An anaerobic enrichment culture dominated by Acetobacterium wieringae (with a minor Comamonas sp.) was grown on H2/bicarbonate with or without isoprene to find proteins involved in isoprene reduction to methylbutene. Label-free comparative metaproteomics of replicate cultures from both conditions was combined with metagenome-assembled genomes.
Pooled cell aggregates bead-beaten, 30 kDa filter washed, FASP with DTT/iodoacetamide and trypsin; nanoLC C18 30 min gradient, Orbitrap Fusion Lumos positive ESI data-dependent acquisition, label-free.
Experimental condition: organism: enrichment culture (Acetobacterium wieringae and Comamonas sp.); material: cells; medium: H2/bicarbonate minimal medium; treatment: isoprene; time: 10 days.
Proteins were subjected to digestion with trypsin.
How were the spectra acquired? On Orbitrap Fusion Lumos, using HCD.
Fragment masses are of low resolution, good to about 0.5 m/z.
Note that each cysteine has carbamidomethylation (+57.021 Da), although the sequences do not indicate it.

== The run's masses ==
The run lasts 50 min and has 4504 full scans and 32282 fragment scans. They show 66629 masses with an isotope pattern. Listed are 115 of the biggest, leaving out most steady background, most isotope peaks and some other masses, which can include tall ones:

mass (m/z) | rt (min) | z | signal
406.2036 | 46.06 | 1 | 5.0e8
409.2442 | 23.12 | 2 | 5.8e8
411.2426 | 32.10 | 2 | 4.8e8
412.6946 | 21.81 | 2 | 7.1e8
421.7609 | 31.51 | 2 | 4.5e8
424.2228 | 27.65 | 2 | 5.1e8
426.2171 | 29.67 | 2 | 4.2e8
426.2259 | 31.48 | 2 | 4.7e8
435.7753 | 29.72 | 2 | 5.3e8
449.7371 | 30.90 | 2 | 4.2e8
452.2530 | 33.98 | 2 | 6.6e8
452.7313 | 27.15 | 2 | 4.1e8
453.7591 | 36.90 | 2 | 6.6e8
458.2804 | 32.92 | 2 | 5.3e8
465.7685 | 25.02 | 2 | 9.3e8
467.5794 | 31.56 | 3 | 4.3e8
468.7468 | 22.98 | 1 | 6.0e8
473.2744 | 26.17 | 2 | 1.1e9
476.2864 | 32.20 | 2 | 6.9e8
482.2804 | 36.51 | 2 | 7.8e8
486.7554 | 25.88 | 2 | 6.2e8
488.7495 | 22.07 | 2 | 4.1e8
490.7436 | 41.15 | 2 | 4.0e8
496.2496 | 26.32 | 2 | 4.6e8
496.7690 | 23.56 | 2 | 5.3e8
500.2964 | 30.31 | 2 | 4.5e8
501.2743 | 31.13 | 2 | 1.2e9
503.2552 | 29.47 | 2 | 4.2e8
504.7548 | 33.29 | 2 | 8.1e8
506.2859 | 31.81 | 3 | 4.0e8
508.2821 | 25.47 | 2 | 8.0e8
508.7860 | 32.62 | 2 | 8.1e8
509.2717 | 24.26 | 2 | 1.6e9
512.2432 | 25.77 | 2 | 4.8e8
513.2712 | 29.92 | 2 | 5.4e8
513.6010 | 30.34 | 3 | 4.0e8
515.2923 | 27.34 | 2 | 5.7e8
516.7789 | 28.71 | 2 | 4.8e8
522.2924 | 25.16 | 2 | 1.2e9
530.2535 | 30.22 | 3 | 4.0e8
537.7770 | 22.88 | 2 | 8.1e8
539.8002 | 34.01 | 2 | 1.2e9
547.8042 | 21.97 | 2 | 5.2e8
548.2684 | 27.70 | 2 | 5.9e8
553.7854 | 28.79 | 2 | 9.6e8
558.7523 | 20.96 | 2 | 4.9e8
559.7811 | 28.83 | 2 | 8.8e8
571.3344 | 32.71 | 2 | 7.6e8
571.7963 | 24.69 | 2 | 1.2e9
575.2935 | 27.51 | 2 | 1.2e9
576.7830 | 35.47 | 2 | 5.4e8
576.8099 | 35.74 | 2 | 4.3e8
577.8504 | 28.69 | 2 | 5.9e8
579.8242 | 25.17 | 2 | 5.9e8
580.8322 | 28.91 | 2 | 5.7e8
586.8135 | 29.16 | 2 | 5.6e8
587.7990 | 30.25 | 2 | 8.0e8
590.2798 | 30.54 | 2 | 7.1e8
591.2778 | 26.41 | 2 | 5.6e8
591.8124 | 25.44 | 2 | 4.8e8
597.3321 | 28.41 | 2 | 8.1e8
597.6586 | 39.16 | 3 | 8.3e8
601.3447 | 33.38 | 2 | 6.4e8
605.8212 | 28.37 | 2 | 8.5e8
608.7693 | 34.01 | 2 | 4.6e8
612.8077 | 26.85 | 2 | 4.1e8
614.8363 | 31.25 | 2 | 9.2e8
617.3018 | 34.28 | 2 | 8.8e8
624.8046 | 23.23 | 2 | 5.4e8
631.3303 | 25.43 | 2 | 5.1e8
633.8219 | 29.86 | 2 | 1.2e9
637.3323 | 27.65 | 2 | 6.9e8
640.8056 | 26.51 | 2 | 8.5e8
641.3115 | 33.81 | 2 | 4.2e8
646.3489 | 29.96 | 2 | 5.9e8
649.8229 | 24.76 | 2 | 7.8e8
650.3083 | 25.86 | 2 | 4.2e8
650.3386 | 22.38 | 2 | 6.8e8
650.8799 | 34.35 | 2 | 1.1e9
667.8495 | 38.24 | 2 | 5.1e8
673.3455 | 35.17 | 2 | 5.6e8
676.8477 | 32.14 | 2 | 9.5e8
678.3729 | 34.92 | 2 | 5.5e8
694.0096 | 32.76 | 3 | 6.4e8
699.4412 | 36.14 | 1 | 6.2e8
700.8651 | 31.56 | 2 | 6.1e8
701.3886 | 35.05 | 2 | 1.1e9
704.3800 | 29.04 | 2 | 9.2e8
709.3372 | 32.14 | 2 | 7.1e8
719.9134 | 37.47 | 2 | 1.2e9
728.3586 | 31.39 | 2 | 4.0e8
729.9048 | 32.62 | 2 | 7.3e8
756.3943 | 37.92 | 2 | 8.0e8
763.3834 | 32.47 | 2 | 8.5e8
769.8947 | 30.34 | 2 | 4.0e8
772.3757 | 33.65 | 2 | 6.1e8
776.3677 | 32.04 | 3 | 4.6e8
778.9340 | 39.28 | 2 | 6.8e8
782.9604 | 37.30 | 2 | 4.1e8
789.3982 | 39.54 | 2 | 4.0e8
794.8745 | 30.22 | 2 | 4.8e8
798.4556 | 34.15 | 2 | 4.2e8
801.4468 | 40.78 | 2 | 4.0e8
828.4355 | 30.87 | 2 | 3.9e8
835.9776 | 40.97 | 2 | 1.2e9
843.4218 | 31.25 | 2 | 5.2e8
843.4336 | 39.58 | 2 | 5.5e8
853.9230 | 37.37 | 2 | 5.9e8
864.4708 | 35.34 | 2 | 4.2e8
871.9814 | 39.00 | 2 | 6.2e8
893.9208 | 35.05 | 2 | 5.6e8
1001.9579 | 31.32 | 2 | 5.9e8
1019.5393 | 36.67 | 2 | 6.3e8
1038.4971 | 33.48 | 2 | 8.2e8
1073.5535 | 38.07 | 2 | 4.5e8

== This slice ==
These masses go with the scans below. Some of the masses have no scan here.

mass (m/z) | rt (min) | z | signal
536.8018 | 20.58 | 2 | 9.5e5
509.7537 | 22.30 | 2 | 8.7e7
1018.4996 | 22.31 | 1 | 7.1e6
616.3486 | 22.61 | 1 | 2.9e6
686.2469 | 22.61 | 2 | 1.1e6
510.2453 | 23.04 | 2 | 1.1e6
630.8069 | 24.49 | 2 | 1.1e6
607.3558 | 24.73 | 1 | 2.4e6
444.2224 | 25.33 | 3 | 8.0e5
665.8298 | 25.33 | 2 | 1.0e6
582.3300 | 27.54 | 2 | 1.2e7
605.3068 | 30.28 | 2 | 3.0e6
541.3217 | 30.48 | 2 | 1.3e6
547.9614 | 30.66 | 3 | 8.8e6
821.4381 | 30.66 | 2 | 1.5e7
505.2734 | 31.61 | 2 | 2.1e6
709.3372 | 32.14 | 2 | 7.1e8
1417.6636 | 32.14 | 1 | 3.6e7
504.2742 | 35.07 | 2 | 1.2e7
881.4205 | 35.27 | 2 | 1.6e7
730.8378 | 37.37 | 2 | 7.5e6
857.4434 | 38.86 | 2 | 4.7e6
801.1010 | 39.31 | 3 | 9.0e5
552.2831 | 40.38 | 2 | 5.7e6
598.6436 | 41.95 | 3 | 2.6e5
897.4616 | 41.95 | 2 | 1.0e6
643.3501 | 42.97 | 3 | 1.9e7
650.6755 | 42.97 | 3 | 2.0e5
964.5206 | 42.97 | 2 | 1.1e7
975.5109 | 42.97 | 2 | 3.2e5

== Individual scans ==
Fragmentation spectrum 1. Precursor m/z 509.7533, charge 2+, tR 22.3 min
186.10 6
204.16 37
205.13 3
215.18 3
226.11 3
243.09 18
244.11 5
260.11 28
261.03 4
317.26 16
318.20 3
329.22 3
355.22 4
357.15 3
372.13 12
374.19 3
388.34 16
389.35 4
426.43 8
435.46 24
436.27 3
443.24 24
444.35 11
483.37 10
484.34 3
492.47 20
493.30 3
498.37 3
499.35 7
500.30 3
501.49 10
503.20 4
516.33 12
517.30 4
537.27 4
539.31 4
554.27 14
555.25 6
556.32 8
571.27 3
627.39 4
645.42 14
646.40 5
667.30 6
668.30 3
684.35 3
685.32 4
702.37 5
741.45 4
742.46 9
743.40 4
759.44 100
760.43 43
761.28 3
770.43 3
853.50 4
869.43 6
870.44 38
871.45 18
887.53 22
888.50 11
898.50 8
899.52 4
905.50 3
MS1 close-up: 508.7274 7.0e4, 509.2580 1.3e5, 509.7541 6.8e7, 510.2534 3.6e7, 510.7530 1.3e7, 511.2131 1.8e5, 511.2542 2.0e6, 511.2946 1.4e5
Best candidate: MQNEQAIGK (confident)
Peak identities:
759.44 y7
760.43 y7+i
870.44 y8-NH3
204.16 y2
260.11 b2
435.46 y8-H2O(2+)
887.53 y8
871.45 y8-NH3+i
243.09 b2-NH3
317.26 y3
388.34 y4
645.42 y6
516.33 y5
888.50 y8+i
742.46 y7-NH3
499.35 y5-NH3
869.43 y8-H2O
646.40 y6+i
702.37 b6
627.39 y6-H2O
389.35 y4+i
685.32 b6-NH3
503.20 b4
741.45 y7-H2O
743.40 y7-NH3+i
517.30 y5+i
374.19 b3
357.15 b3-NH3
498.37 y5-H2O
684.35 b6-H2O

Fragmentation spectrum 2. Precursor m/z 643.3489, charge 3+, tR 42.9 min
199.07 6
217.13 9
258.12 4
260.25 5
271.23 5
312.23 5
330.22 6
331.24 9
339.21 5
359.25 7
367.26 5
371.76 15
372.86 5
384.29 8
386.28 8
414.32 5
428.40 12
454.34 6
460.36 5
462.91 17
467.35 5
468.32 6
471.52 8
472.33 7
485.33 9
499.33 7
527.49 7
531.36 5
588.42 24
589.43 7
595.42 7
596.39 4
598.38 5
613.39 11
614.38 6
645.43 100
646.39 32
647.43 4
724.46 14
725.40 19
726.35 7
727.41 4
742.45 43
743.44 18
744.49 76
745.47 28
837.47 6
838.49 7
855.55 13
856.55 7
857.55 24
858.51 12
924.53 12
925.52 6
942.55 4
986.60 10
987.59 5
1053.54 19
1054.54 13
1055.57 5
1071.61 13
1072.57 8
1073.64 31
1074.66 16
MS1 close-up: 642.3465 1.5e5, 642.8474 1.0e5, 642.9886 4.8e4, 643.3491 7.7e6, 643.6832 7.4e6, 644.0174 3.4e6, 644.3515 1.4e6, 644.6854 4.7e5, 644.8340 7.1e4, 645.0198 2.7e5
Best candidate: QAAITQEISEIVGGAEALK (confident)
Peak identities:
645.43 y7
744.49 y8
742.45 b7
646.39 y7+i
1073.64 y11
745.47 y8+i
588.42 y6
857.55 y9
1053.54 b10-H2O
725.40 b7-NH3
743.44 b7+i
462.91 b9-H2O(2+)
1074.66 y11+i
371.76 b7(2+)
724.46 b7-H2O
855.55 b8
1054.54 b10-H2O+i
1071.61 b10
428.40 b8(2+)
858.51 y9+i
924.53 b9-H2O
613.39 b6
986.60 y10
485.33 b5
331.24 y3
1072.57 b10+i
384.29 b4
856.55 b8+i
589.43 y6+i
726.35 b7-NH3+i
595.42 b6-H2O
838.49 b8-NH3
837.47 b8-H2O
468.32 b5-NH3
260.25 y2
271.23 b3
467.35 b5-H2O
987.59 y10+i
367.26 b4-NH3
460.36 y4
531.36 y5
942.55 b9

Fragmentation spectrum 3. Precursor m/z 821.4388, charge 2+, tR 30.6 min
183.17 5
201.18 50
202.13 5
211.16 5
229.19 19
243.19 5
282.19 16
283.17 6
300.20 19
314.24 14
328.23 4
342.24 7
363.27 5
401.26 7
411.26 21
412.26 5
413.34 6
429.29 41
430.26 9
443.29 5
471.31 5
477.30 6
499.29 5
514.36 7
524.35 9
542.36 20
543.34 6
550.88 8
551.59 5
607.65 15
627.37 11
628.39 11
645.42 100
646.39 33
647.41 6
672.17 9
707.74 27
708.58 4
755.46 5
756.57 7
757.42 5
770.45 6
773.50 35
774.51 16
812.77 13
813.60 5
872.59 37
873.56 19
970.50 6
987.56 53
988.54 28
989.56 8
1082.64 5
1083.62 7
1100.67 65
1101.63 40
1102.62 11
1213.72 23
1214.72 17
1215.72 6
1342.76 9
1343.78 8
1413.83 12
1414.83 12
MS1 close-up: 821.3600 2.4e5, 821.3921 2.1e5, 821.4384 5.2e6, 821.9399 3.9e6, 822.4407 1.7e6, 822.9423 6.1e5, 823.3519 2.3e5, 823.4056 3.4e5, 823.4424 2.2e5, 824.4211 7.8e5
Best candidate: GELELLEAVNQALDK (fairly confident)
Peak identities:
1100.67 y10
987.56 y9
429.29 b4
1101.63 y10+i
988.54 y9+i
1213.72 y11
411.26 b4-H2O
542.36 b5
300.20 b3
1214.72 y11+i
282.19 b3-H2O
607.65 y11(2+)
812.77 precursor-H2O(2+)
627.37 a6
430.26 b4+i
672.17 y12(2+)
1342.76 y12
524.35 b5-H2O
550.88 y10(2+)
1343.78 y12+i
756.57 a7
514.36 a5
401.26 a4
1083.62 y10-NH3
970.50 y9-NH3
543.34 b5+i
770.45 y7-NH3
1082.64 y10-H2O

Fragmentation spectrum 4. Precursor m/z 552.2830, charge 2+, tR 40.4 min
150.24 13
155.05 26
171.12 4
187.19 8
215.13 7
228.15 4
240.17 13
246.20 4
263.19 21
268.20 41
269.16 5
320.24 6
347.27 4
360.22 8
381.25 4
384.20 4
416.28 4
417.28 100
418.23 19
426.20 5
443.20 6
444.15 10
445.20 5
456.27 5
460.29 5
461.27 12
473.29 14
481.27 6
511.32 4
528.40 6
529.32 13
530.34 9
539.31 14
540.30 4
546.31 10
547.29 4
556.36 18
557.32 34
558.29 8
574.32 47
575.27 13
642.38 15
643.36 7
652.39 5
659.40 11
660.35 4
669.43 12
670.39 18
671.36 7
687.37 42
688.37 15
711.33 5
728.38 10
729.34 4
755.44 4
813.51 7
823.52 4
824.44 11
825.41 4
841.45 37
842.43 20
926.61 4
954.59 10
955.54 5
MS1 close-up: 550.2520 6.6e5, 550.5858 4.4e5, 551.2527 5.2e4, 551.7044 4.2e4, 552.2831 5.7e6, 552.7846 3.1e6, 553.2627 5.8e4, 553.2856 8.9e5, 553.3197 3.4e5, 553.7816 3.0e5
Best candidate: ITGGMNIPGLM (confident)
Peak identities:
417.28 y4
574.32 b6
687.37 b7
841.45 b9
557.32 b6-NH3
263.19 y2
842.43 b9+i
418.23 y4+i
670.39 b7-NH3
556.36 b6-H2O
688.37 b7+i
575.27 b6+i
150.24 y1
669.43 b7-H2O
824.44 b9-NH3
659.40 a7
546.31 a6
954.59 b10
530.34 y5
558.29 b6-NH3+i
187.19 a2
671.36 b7-NH3+i
813.51 a9
215.13 b2
320.24 y3
955.54 b10+i
460.29 b5
823.52 b9-H2O
825.41 b9-NH3+i
246.20 y2-NH3
926.61 a10

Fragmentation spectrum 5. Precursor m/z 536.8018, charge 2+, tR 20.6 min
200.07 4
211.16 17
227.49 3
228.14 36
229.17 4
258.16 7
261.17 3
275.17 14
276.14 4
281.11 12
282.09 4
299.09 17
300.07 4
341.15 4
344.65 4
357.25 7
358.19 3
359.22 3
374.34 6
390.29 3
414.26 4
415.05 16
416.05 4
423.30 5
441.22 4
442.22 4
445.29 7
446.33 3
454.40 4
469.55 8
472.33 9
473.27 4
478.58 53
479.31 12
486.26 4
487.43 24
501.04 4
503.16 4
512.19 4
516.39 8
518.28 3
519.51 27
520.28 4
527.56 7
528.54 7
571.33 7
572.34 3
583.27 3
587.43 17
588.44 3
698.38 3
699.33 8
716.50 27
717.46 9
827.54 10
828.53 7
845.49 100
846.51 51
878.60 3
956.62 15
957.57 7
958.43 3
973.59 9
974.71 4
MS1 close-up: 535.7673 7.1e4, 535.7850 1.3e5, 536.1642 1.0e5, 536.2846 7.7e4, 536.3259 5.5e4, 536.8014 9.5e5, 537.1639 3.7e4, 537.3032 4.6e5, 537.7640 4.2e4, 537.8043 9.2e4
Best candidate: VQEEAAAVKK (confident)
Peak identities:
845.49 y8
478.58 y9-H2O(2+)
846.51 y8+i
228.14 b2
716.50 y7
487.43 y9(2+)
587.43 y6
211.16 b2-NH3
956.62 y9-NH3
275.17 y2
827.54 y8-H2O
717.46 y7+i
973.59 y9
516.39 y5
699.33 b7
957.57 y9-NH3+i
445.29 y4
374.34 y3
423.30 y8(2+)
974.71 y9+i
200.07 a2
486.26 b4
588.44 y6+i
698.38 y7-H2O

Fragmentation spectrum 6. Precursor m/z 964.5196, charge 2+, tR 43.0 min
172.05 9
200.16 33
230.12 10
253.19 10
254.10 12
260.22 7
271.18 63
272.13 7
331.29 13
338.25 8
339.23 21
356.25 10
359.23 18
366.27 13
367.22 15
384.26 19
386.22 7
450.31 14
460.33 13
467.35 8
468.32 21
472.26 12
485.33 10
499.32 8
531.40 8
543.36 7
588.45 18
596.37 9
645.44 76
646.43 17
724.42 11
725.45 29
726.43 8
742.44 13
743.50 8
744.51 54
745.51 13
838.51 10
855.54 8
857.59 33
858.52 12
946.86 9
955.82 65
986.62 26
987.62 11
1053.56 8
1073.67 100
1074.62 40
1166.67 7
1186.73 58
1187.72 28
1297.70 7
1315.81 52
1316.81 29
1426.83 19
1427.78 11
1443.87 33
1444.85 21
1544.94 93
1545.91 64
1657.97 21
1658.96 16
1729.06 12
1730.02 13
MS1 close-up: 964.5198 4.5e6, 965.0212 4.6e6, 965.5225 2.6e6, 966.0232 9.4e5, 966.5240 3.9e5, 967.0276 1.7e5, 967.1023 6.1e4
Same neutral mass as scan 2, at another charge and at about the same time. The peaks in common include scan 2's y4, y5, y6, y7, y8, y9, y10 and y11.
Best candidate: QAAITQEISEIVGGAEALK (confident)
Peak identities:
1073.67 y11
1544.94 y15
645.44 y7
955.82 precursor-H2O(2+)
1545.91 y15+i
271.18 b3
1186.73 y12
744.51 y8
1315.81 y13
1074.62 y11+i
200.16 b2
1443.87 y14
857.59 y9
1316.81 y13+i
725.45 b7-NH3
1187.72 y12+i
986.62 y10
468.32 b5-NH3
1657.97 y16
1444.85 y14+i
384.26 b4
1426.83 y14-NH3
588.45 y6
646.43 y7+i
1658.96 y16+i
367.22 b4-NH3
745.51 y8+i
742.44 b7
460.33 y4
331.29 y3
1730.02 y17+i
366.27 b4-H2O
1729.06 y17
254.10 b3-NH3
858.52 y9+i
987.62 y10+i
724.42 b7-H2O
1427.78 y14-NH3+i
253.19 b3-H2O
485.33 b5
838.51 b8-NH3
356.25 a4
596.37 b6-NH3
172.05 a2
467.35 b5-H2O
531.40 y5
1053.56 b10-H2O
855.54 b8
743.50 b7+i
260.22 y2
1297.70 y13-H2O
1166.67 b11-H2O

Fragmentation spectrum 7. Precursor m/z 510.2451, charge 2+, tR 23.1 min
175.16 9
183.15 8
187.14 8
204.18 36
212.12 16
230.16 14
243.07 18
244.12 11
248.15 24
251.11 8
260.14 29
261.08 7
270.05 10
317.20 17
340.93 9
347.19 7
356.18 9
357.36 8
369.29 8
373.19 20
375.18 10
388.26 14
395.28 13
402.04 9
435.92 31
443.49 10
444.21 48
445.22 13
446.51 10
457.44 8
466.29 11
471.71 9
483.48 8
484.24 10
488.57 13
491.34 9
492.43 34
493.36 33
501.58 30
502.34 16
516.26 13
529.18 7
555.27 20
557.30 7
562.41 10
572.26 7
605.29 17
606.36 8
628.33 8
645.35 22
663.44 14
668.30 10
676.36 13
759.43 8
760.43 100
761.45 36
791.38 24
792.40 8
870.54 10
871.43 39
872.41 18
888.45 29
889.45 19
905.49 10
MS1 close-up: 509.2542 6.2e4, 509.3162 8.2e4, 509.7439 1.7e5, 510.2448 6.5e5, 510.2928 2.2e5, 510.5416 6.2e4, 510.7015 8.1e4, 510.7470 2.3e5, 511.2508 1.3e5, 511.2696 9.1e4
Compared with scan 1, this peptide measures about 0.98 Da heavier. Shared peaks include scan 1's b2, y2, y3, y4, y5 and y6.
Best candidate: MQN[Deamidated]EQAIGK (confident)
Peak identities:
760.43 y7
871.43 y8-NH3
761.45 y7+i
204.18 y2
435.92 y8-H2O(2+)
888.45 y8
260.14 b2
645.35 y6
889.45 y8+i
872.41 y8-NH3+i
243.07 b2-NH3
317.20 y3
388.26 y4
516.26 y5
375.18 b3
628.33 y6-NH3
187.14 y2-NH3
347.19 a3

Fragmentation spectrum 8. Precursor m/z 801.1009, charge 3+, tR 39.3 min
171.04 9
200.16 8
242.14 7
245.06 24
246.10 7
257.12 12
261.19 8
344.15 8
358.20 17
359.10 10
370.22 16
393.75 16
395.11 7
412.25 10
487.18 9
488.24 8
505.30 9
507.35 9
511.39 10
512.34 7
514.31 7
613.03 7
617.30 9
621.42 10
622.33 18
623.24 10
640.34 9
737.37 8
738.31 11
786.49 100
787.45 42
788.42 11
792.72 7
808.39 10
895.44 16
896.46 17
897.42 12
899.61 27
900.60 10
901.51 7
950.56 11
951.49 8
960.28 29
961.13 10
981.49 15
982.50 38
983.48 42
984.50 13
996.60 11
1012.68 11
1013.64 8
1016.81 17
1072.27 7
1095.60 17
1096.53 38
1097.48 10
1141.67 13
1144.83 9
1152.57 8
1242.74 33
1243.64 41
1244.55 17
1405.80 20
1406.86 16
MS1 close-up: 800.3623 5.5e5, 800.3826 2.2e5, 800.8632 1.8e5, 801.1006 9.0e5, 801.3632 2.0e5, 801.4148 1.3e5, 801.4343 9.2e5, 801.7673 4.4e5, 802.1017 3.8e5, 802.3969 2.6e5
Best candidate: IGAQLGIDEVYTELLPADKVEK (confident)
Peak identities:
786.49 y7
787.45 y7+i
1242.74 y11
960.28 y17(2+)
899.61 y8
1405.80 y12
358.20 y3-NH3
1016.81 y18(2+)
393.75 y7(2+)
1406.86 y12+i
370.22 b4
1141.67 y10
996.60 b10
1012.68 y9
808.39 b15(2+) or y14-H2O(2+)
900.60 y8+i
640.34 y17(3+)
1144.83 y21(2+)
171.04 b2
1013.64 y9+i
242.14 b3
613.03 y11-H2O(2+)

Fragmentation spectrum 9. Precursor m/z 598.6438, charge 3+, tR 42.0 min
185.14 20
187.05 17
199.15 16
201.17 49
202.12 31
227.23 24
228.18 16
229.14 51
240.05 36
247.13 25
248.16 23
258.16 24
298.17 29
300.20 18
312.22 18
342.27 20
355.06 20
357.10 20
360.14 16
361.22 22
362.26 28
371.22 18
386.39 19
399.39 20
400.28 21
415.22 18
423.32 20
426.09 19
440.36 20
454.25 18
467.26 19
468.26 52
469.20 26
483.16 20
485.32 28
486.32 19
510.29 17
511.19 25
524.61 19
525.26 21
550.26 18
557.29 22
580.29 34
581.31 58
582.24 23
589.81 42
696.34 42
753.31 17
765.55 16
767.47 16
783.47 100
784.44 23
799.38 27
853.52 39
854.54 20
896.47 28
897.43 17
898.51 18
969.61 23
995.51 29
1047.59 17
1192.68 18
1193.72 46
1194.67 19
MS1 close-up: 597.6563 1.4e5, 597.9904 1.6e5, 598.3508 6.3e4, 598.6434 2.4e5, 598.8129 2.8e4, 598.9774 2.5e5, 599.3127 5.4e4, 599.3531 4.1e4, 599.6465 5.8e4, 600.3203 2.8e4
Best candidate: IDLSQLEVLSGEFESK (confident)
Peak identities:
783.47 y7 or y14(2+)
229.14 b2
201.17 a2
696.34 y6
995.51 y9
896.47 y8
799.38 b7
557.29 b5
342.27 b3
898.51 b8
510.29 y4
897.43 y8+i

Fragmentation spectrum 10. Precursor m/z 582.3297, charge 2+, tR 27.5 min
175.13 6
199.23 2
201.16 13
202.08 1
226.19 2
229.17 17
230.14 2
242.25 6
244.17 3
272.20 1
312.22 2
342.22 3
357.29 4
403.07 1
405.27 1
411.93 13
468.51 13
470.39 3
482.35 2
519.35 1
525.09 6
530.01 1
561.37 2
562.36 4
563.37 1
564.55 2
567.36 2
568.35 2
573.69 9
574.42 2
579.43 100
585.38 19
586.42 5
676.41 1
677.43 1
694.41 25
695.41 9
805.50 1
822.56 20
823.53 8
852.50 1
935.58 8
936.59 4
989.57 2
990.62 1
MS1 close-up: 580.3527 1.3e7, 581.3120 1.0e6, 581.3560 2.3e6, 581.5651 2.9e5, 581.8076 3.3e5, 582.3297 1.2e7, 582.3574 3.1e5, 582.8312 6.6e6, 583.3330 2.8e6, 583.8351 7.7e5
Best candidate: DLLKDPGLHR (confident)
Peak identities:
579.43 y5
694.41 y6
822.56 y7
585.38 b5
229.17 b2
201.16 a2
411.93 y7(2+)
468.51 y8(2+)
695.41 y6+i
573.69 precursor-H2O(2+)
823.53 y7+i
935.58 y8
525.09 y9(2+)
175.13 y1
586.42 b5+i
562.36 y5-NH3
936.59 y8+i
342.22 b3
470.39 b4
312.22 y2
989.57 b9
567.36 b5-H2O
482.35 y4
990.62 b9+i
852.50 b8
563.37 y5-NH3+i

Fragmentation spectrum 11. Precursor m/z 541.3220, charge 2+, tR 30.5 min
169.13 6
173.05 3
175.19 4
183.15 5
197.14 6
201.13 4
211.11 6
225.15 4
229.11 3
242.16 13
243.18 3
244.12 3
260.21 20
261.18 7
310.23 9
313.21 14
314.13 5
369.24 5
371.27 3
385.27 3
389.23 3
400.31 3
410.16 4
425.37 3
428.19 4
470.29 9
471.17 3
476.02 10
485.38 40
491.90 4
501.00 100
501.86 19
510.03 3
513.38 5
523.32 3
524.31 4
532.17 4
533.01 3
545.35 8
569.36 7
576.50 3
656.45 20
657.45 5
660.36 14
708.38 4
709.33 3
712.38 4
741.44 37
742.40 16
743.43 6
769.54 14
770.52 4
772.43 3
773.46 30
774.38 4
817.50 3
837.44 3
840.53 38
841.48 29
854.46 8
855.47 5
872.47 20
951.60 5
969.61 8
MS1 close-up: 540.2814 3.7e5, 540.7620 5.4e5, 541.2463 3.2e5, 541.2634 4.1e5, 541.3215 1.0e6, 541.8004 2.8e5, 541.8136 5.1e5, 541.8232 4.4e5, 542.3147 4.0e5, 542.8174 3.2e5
Best candidate: IQALSVTPPR (fairly confident)
Peak identities:
840.53 y8
656.45 y6
313.21 b3
769.54 y7
242.16 b2
476.02 y9-H2O(2+)
470.29 y4
569.36 y5
369.24 y3
657.45 y6+i
513.38 b5
951.60 y9-NH3
225.15 b2-NH3
770.52 y7+i
175.19 y1
471.17 y4+i
385.27 y7(2+)

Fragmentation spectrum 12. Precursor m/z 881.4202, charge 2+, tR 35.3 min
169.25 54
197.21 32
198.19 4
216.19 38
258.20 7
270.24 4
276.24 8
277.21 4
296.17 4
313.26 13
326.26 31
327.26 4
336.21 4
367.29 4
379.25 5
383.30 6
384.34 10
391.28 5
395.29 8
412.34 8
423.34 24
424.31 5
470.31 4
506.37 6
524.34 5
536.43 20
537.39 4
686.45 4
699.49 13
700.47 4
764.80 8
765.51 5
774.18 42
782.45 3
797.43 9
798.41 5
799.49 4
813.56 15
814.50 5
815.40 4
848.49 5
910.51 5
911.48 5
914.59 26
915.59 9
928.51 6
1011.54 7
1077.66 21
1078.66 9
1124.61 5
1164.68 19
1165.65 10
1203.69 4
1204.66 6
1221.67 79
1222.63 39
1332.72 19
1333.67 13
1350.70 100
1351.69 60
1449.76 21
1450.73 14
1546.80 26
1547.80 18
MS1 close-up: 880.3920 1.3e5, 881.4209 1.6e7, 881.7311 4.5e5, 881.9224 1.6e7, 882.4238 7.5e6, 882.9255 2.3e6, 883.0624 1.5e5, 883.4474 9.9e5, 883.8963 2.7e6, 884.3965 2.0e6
Best candidate: TNPVEGSYTNYLFEK (confident)
Peak identities:
1350.70 y11
1221.67 y10
1351.69 y11+i
774.18 y13(2+)
1222.63 y10+i
216.19 b2
1546.80 y13
914.59 y7
423.34 y3
1449.76 y12
1077.66 y8
536.43 y4
1164.68 y9
1332.72 y11-H2O
1547.80 y13+i
813.56 y6
1450.73 y12+i
699.49 y5
313.26 b3
384.34 a4
1165.65 y9+i
1078.66 y8+i
915.59 y7+i
276.24 y2
395.29 b4-NH3
412.34 b4
258.20 y2-H2O
1204.66 y10-NH3
424.31 y3+i
814.50 y6+i
524.34 b5-NH3
848.49 b8
537.39 y4+i
1203.69 y10-H2O
296.17 b3-NH3
700.47 y5+i

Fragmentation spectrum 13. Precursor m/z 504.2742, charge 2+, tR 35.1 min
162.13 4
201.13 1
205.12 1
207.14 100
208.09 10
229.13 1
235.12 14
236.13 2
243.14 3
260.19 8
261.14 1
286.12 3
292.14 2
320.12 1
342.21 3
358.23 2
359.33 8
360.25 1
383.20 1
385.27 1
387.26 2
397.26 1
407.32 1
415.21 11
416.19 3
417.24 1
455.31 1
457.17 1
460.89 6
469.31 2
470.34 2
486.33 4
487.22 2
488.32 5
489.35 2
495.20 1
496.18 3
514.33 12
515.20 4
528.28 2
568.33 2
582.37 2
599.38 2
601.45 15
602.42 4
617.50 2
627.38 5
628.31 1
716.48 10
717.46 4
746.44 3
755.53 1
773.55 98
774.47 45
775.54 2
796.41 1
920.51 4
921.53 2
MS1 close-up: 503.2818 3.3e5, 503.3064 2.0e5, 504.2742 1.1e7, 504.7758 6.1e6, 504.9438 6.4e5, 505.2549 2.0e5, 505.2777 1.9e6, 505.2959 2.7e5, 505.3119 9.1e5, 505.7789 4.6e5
Best candidate: SFGDLEVLK (confident)
Peak identities:
207.14 a2
773.55 y7
774.47 y7+i
601.45 y5
235.12 b2
716.48 y6
359.33 y3
260.19 y2
460.89 y8(2+)
488.32 y4
602.42 y5+i
717.46 y6+i
920.51 y8
342.21 y3-NH3
243.14 y2-NH3
489.35 y4+i
921.53 y8+i
360.25 y3+i

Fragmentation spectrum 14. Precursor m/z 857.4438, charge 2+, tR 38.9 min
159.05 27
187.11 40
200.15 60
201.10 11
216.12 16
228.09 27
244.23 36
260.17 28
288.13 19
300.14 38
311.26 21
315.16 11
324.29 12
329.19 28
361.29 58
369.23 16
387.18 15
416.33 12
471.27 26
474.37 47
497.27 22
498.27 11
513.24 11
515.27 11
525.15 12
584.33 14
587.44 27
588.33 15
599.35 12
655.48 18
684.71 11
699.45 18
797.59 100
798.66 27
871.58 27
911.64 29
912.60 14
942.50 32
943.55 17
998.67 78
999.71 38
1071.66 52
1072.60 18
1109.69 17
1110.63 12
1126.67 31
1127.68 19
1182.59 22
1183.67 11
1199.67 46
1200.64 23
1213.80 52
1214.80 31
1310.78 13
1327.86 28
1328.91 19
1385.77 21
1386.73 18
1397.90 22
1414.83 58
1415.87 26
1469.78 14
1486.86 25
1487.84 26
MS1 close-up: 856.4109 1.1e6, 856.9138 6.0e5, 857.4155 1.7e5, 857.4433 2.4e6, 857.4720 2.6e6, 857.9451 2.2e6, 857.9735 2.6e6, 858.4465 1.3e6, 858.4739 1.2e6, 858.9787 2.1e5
Best candidate: NITWQEASEALGGLPK (confident)
Peak identities:
200.15 a2
1071.66 y11
1199.67 y12
244.23 y2
942.50 y10
329.19 b3
228.09 b2
871.58 y9
159.05 imm. W
1487.84 y14+i
471.27 y5
1486.86 y14
1200.64 y12+i
497.27 b4-H2O
311.26 b3-H2O
1385.77 y13
1072.60 y11+i
1386.73 y13+i
655.48 y7
943.55 y10+i
584.33 y6
1469.78 y14-NH3
515.27 b4

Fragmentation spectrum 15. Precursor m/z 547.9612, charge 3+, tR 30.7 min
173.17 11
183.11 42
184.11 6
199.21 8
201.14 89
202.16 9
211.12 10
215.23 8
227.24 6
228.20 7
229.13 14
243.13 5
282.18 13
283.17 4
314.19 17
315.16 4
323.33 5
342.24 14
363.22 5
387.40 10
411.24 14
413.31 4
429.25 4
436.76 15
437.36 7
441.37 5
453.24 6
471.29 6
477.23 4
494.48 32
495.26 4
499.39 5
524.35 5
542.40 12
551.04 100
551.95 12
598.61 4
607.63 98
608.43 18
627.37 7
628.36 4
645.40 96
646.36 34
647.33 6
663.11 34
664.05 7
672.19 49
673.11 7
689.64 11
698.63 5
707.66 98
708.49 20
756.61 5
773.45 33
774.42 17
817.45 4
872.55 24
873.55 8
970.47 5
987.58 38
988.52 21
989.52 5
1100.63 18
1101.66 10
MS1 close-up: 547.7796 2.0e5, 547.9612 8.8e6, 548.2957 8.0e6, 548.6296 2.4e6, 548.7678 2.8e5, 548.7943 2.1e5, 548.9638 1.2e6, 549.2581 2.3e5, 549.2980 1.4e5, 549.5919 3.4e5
Best candidate: GELELLEAVNQALDK (tentative)
Peak identities:
551.04 y10(2+)
607.63 y11(2+)
672.19 y12(2+)
987.58 y9
663.11 y12-H2O(2+)
494.48 y9(2+)
988.52 y9+i
1100.63 y10
411.24 b4-H2O
282.18 b3-H2O
1101.66 y10+i
524.35 b5-H2O

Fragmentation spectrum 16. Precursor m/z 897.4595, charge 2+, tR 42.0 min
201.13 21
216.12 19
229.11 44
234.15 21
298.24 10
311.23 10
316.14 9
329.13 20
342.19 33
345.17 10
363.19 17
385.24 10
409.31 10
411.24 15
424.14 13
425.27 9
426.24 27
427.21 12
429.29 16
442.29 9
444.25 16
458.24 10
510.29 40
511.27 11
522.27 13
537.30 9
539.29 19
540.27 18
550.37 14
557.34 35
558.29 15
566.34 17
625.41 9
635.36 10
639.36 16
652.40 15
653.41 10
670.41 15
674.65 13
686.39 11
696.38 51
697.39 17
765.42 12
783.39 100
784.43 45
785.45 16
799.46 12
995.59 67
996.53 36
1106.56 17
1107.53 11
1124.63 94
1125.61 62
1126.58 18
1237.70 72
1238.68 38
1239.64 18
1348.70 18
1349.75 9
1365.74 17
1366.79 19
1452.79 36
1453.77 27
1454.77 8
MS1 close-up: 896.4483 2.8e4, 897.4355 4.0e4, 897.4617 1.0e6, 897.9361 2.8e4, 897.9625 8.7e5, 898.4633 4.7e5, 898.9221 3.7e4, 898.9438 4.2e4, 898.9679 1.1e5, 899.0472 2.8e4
The same neutral mass as scan 9, in a different charge state and at about the same time. Recurring here: that scan's b2, b3, b5, b7, y4, y6 and y9.
Best candidate: IDLSQLEVLSGEFESK (confident)
Peak identities:
783.39 y7
1124.63 y10
1237.70 y11
995.59 y9
1125.61 y10+i
696.38 y6
784.43 y7+i
229.11 b2
510.29 y4
1238.68 y11+i
1452.79 y13
996.53 y9+i
557.34 b5
342.19 b3
1453.77 y13+i
234.15 y2
201.13 a2
539.29 b5-H2O
1348.70 y12-NH3
1106.56 y10-H2O
363.19 y3
697.39 y6+i
1365.74 y12
639.36 y5
429.29 b4
558.29 b5+i
652.40 b6-H2O
670.41 b6
411.24 b4-H2O
799.46 b7
765.42 y7-H2O
511.27 y4+i
345.17 y3-H2O
1349.75 y12-NH3+i

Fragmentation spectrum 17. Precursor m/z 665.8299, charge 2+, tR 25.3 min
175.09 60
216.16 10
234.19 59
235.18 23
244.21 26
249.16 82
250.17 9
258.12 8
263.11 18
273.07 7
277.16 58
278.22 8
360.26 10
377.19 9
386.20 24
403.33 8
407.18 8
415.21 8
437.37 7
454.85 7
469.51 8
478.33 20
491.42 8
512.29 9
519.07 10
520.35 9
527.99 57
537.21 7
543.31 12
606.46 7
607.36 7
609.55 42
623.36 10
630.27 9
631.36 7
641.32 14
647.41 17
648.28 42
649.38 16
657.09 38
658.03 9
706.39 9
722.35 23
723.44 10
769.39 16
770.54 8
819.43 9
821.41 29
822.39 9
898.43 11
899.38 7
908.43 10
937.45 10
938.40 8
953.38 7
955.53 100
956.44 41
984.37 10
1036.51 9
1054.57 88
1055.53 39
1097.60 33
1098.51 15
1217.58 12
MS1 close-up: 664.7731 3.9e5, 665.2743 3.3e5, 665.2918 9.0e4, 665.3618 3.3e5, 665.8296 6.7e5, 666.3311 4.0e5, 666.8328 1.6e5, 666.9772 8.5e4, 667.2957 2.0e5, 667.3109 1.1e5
Best candidate: LYVGEKEYDSK (confident)
Peak identities:
955.53 y8
1054.57 y9
249.16 a2
234.19 y2
277.16 b2
527.99 y9(2+)
609.55 y10(2+)
956.44 y8+i
1055.53 y9+i
657.09 precursor-H2O(2+)
1097.60 b9
478.33 y8(2+)
769.39 y6
1098.51 b9+i
641.32 y5
1217.58 y10
898.43 y7
216.16 y2-H2O
937.45 y8-H2O
512.29 y4
1036.51 y9-H2O
819.43 b7
415.21 b4-H2O
770.54 y6+i
899.38 y7+i

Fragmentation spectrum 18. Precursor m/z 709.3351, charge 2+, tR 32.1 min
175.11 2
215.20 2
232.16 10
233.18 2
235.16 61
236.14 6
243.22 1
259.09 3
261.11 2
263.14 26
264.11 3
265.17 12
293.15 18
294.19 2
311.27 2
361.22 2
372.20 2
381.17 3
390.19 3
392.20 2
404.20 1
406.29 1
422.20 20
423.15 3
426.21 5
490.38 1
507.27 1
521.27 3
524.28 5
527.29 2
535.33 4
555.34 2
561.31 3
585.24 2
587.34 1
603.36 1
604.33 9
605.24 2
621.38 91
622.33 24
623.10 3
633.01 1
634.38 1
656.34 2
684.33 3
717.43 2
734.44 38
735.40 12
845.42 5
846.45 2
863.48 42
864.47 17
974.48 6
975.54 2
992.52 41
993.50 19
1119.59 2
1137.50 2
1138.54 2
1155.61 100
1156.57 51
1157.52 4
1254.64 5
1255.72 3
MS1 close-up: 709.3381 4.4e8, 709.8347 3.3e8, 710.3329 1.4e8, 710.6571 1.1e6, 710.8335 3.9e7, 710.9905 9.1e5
Best candidate: YVYEELPYEGR (confident)
Peak identities:
1155.61 y9
621.38 y5
235.16 a2
1156.57 y9+i
863.48 y7
992.52 y8
734.44 y6
263.14 b2
622.33 y5+i
993.50 y8+i
864.47 y7+i
735.40 y6+i
232.16 y2
604.33 y5-NH3
974.48 y8-H2O
1254.64 y10
426.21 b3
845.42 y7-H2O
524.28 y4
1255.72 y10+i
684.33 b5
311.27 y5(2+)
175.11 y1
555.34 b4
361.22 y3
1137.50 y9-H2O
605.24 y5-NH3+i
603.36 y5-H2O

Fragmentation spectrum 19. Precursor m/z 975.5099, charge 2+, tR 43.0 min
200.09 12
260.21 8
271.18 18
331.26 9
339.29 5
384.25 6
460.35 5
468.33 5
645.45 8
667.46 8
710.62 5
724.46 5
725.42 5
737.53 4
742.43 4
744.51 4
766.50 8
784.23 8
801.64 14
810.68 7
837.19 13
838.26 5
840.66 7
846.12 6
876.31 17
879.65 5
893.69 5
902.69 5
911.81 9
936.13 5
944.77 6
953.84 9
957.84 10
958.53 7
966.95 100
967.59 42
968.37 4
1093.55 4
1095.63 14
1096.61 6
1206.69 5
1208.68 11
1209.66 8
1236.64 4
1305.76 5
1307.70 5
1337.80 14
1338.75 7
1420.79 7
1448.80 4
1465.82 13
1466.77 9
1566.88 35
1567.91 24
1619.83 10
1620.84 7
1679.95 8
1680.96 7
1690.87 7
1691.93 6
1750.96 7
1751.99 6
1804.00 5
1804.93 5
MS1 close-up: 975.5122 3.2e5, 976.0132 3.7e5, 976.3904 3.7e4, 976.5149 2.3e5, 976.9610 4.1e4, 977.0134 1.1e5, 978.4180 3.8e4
Relative to scan 2, this peptide measures about 21.98 Da heavier. Recurring here: that scan's b3, b4, b7, y2, y3, y4, y7 and y8. Moved by the same mass: that scan's b10 to 1093.55, y11 to 1095.63.
Best candidate: QAAITQEISEIVGGAEALK with a sodium ion in place of a proton (+21.982 Da) (unlocalised) (fairly confident)
Peak identities:
966.95 precursor-H2O(2+)
1566.88 y15
1567.91 y15+i
271.18 b3
876.31 y17(2+)
1337.80 y13
1095.63 y11
1465.82 y14
200.09 b2
1208.68 y12
1619.83 b16
911.81 y18(2+)
331.26 y3
1466.77 y14+i
784.23 y15(2+)
645.45 y7
1679.95 y16
260.21 y2
1209.66 y12+i
1690.87 b17
1620.84 b16+i
1680.96 y16+i
1338.75 y13+i
1750.96 y17
1096.61 y11+i
1691.93 b17+i
1751.99 y17+i
384.25 b4
725.42 b7-NH3
1206.69 b11
1305.76 b12
468.33 b5-NH3
460.35 y4
724.46 b7-H2O
744.51 y8
1448.80 y14-NH3
1093.55 b10
742.43 b7

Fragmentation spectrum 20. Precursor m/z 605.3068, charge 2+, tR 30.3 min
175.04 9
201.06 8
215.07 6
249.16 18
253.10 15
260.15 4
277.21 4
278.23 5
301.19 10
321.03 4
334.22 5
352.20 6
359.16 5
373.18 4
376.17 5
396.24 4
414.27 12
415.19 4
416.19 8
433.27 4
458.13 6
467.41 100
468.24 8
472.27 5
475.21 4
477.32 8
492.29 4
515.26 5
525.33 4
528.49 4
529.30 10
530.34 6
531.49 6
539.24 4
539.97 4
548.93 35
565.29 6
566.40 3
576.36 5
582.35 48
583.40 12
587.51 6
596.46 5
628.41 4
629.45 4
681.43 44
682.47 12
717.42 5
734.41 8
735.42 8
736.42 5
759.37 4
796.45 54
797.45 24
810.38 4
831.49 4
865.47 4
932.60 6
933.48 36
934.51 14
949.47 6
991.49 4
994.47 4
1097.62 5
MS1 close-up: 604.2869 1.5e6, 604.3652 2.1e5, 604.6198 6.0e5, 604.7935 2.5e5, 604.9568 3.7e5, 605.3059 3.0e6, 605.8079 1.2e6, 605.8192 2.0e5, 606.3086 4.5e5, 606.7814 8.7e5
Best candidate: IYHDVPFYR (confident)
Peak identities:
467.41 y7(2+)
796.45 y6
582.35 y4
681.43 y5
933.48 y7
548.93 y8(2+)
797.45 y6+i
249.16 a2
934.51 y7+i
682.47 y5+i
414.27 b3
583.40 y4+i
529.30 b4
175.04 y1
565.29 y4-NH3
596.46 precursor-H2O(2+)
396.24 b3-H2O
277.21 b2
415.19 b3+i
628.41 b5

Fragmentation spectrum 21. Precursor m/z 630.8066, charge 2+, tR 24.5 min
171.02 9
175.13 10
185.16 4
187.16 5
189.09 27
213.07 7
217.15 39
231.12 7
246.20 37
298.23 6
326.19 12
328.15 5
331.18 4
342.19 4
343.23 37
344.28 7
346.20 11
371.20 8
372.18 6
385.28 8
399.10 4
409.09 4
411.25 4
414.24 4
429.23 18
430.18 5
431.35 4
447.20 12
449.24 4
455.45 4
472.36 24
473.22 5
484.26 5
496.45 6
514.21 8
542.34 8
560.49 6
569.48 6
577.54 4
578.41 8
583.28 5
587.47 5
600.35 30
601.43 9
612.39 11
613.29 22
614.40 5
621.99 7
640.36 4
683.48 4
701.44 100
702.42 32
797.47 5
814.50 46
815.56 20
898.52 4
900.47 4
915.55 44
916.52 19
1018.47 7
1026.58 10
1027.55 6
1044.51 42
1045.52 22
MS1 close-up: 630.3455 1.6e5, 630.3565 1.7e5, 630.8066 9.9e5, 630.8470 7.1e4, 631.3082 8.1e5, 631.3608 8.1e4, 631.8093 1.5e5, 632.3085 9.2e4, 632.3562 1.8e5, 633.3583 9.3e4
Best candidate: SEETLTQEPAR (confident)
Peak identities:
701.44 y6
814.50 y7
915.55 y8
1044.51 y9
217.15 b2
343.23 y3
246.20 y2
702.42 y6+i
600.35 y5
189.09 a2
472.36 y4
1045.52 y9+i
815.56 y7+i
916.52 y8+i
429.23 b4-H2O
447.20 b4
326.19 y3-NH3
346.20 b3
175.13 y1
1026.58 y9-H2O
601.43 y5+i
578.41 y10-H2O(2+)
542.34 b5-H2O
621.99 precursor-H2O(2+)
583.28 y5-NH3
587.47 y10(2+)
473.22 y4+i
797.47 y7-NH3
328.15 b3-H2O
898.52 y8-NH3
900.47 b8-H2O
683.48 y6-H2O

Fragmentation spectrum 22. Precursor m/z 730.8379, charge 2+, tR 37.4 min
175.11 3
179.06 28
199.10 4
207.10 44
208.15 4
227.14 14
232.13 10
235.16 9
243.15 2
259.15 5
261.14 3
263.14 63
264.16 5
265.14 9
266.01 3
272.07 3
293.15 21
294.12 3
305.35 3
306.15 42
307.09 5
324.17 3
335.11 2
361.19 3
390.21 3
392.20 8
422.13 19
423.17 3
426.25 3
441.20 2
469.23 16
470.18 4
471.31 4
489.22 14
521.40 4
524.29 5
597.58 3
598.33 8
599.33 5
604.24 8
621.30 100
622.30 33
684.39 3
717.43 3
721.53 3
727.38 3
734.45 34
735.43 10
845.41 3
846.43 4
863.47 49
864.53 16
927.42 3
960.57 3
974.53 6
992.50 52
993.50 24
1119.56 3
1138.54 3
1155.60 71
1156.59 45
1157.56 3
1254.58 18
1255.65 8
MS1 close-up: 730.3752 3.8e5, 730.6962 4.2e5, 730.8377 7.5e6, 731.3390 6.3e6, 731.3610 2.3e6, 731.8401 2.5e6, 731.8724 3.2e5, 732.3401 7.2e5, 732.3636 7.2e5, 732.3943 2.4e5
Against scan 18, the neutral mass is about 43.01 Da heavier. Recurring here: that scan's y3, y4, y5, y6, y7, y8, y9 and y10. Moved by the same mass: that scan's b2 to 306.15, b3 to 469.23, b4 to 598.33, b5 to 727.38.
Best candidate: [Carbamyl]-YVYEELPYEGR (fairly confident)
Peak identities:
621.30 y5
1155.60 y9
992.50 y8
863.47 y7
1156.59 y9+i
207.10 b1
306.15 b2
734.45 y6
622.30 y5+i
179.06 a1
993.50 y8+i
1254.58 y10
864.53 y7+i
469.23 b3
232.13 y2
735.43 y6+i
598.33 b4
604.24 y5-NH3
1255.65 y10+i
974.53 y8-H2O
524.29 y4
846.43 y7-NH3
470.18 b3+i
717.43 y6-NH3
845.41 y7-H2O
1138.54 y9-NH3
175.11 y1
361.19 y3
727.38 b5
441.20 a3

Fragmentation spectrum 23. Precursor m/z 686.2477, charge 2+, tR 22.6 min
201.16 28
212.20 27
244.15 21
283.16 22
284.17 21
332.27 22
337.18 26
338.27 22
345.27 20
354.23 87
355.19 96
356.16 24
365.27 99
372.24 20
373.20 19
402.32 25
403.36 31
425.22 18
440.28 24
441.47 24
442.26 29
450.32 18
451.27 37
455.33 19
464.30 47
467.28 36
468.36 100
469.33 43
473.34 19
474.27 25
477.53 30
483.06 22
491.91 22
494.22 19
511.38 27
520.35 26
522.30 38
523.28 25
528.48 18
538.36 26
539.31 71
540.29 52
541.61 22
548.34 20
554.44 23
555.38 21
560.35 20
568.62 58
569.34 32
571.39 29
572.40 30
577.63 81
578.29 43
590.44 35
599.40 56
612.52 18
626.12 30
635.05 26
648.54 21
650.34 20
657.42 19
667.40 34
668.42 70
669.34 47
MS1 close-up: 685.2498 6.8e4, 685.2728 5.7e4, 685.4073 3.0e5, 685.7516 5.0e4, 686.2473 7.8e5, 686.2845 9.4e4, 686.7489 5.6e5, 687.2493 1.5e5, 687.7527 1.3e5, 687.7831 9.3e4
Best candidate: no peptide assigned

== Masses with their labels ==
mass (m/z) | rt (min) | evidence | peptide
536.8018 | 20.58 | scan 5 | VQEEAAAVKK
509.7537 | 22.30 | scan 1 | MQNEQAIGK
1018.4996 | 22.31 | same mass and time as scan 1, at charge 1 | MQNEQAIGK
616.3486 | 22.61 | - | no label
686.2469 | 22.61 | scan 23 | no label
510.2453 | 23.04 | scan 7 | MQN[Deamidated]EQAIGK
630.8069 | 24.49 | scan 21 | SEETLTQEPAR
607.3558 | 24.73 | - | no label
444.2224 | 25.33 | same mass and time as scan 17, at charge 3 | LYVGEKEYDSK
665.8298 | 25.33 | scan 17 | LYVGEKEYDSK
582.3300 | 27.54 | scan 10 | DLLKDPGLHR
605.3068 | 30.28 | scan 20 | IYHDVPFYR
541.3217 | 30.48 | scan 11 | IQALSVTPPR
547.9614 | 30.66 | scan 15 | GELELLEAVNQALDK (only a guess)
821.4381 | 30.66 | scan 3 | GELELLEAVNQALDK
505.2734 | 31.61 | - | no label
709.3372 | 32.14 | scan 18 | YVYEELPYEGR
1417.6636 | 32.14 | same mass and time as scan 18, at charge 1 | YVYEELPYEGR
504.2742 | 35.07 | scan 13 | SFGDLEVLK
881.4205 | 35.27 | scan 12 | TNPVEGSYTNYLFEK
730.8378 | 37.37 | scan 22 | [Carbamyl]-YVYEELPYEGR
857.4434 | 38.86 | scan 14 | NITWQEASEALGGLPK
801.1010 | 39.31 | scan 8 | IGAQLGIDEVYTELLPADKVEK
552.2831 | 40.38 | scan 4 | ITGGMNIPGLM
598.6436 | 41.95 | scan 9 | IDLSQLEVLSGEFESK
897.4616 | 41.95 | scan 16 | IDLSQLEVLSGEFESK
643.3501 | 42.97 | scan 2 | QAAITQEISEIVGGAEALK
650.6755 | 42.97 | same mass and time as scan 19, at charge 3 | QAAITQEISEIVGGAEALK + a sodium ion in place of a proton (+21.982 Da) (site open)
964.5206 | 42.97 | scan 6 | QAAITQEISEIVGGAEALK
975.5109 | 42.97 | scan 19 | QAAITQEISEIVGGAEALK with a sodium ion in place of a proton (+21.982 Da); the site is not settled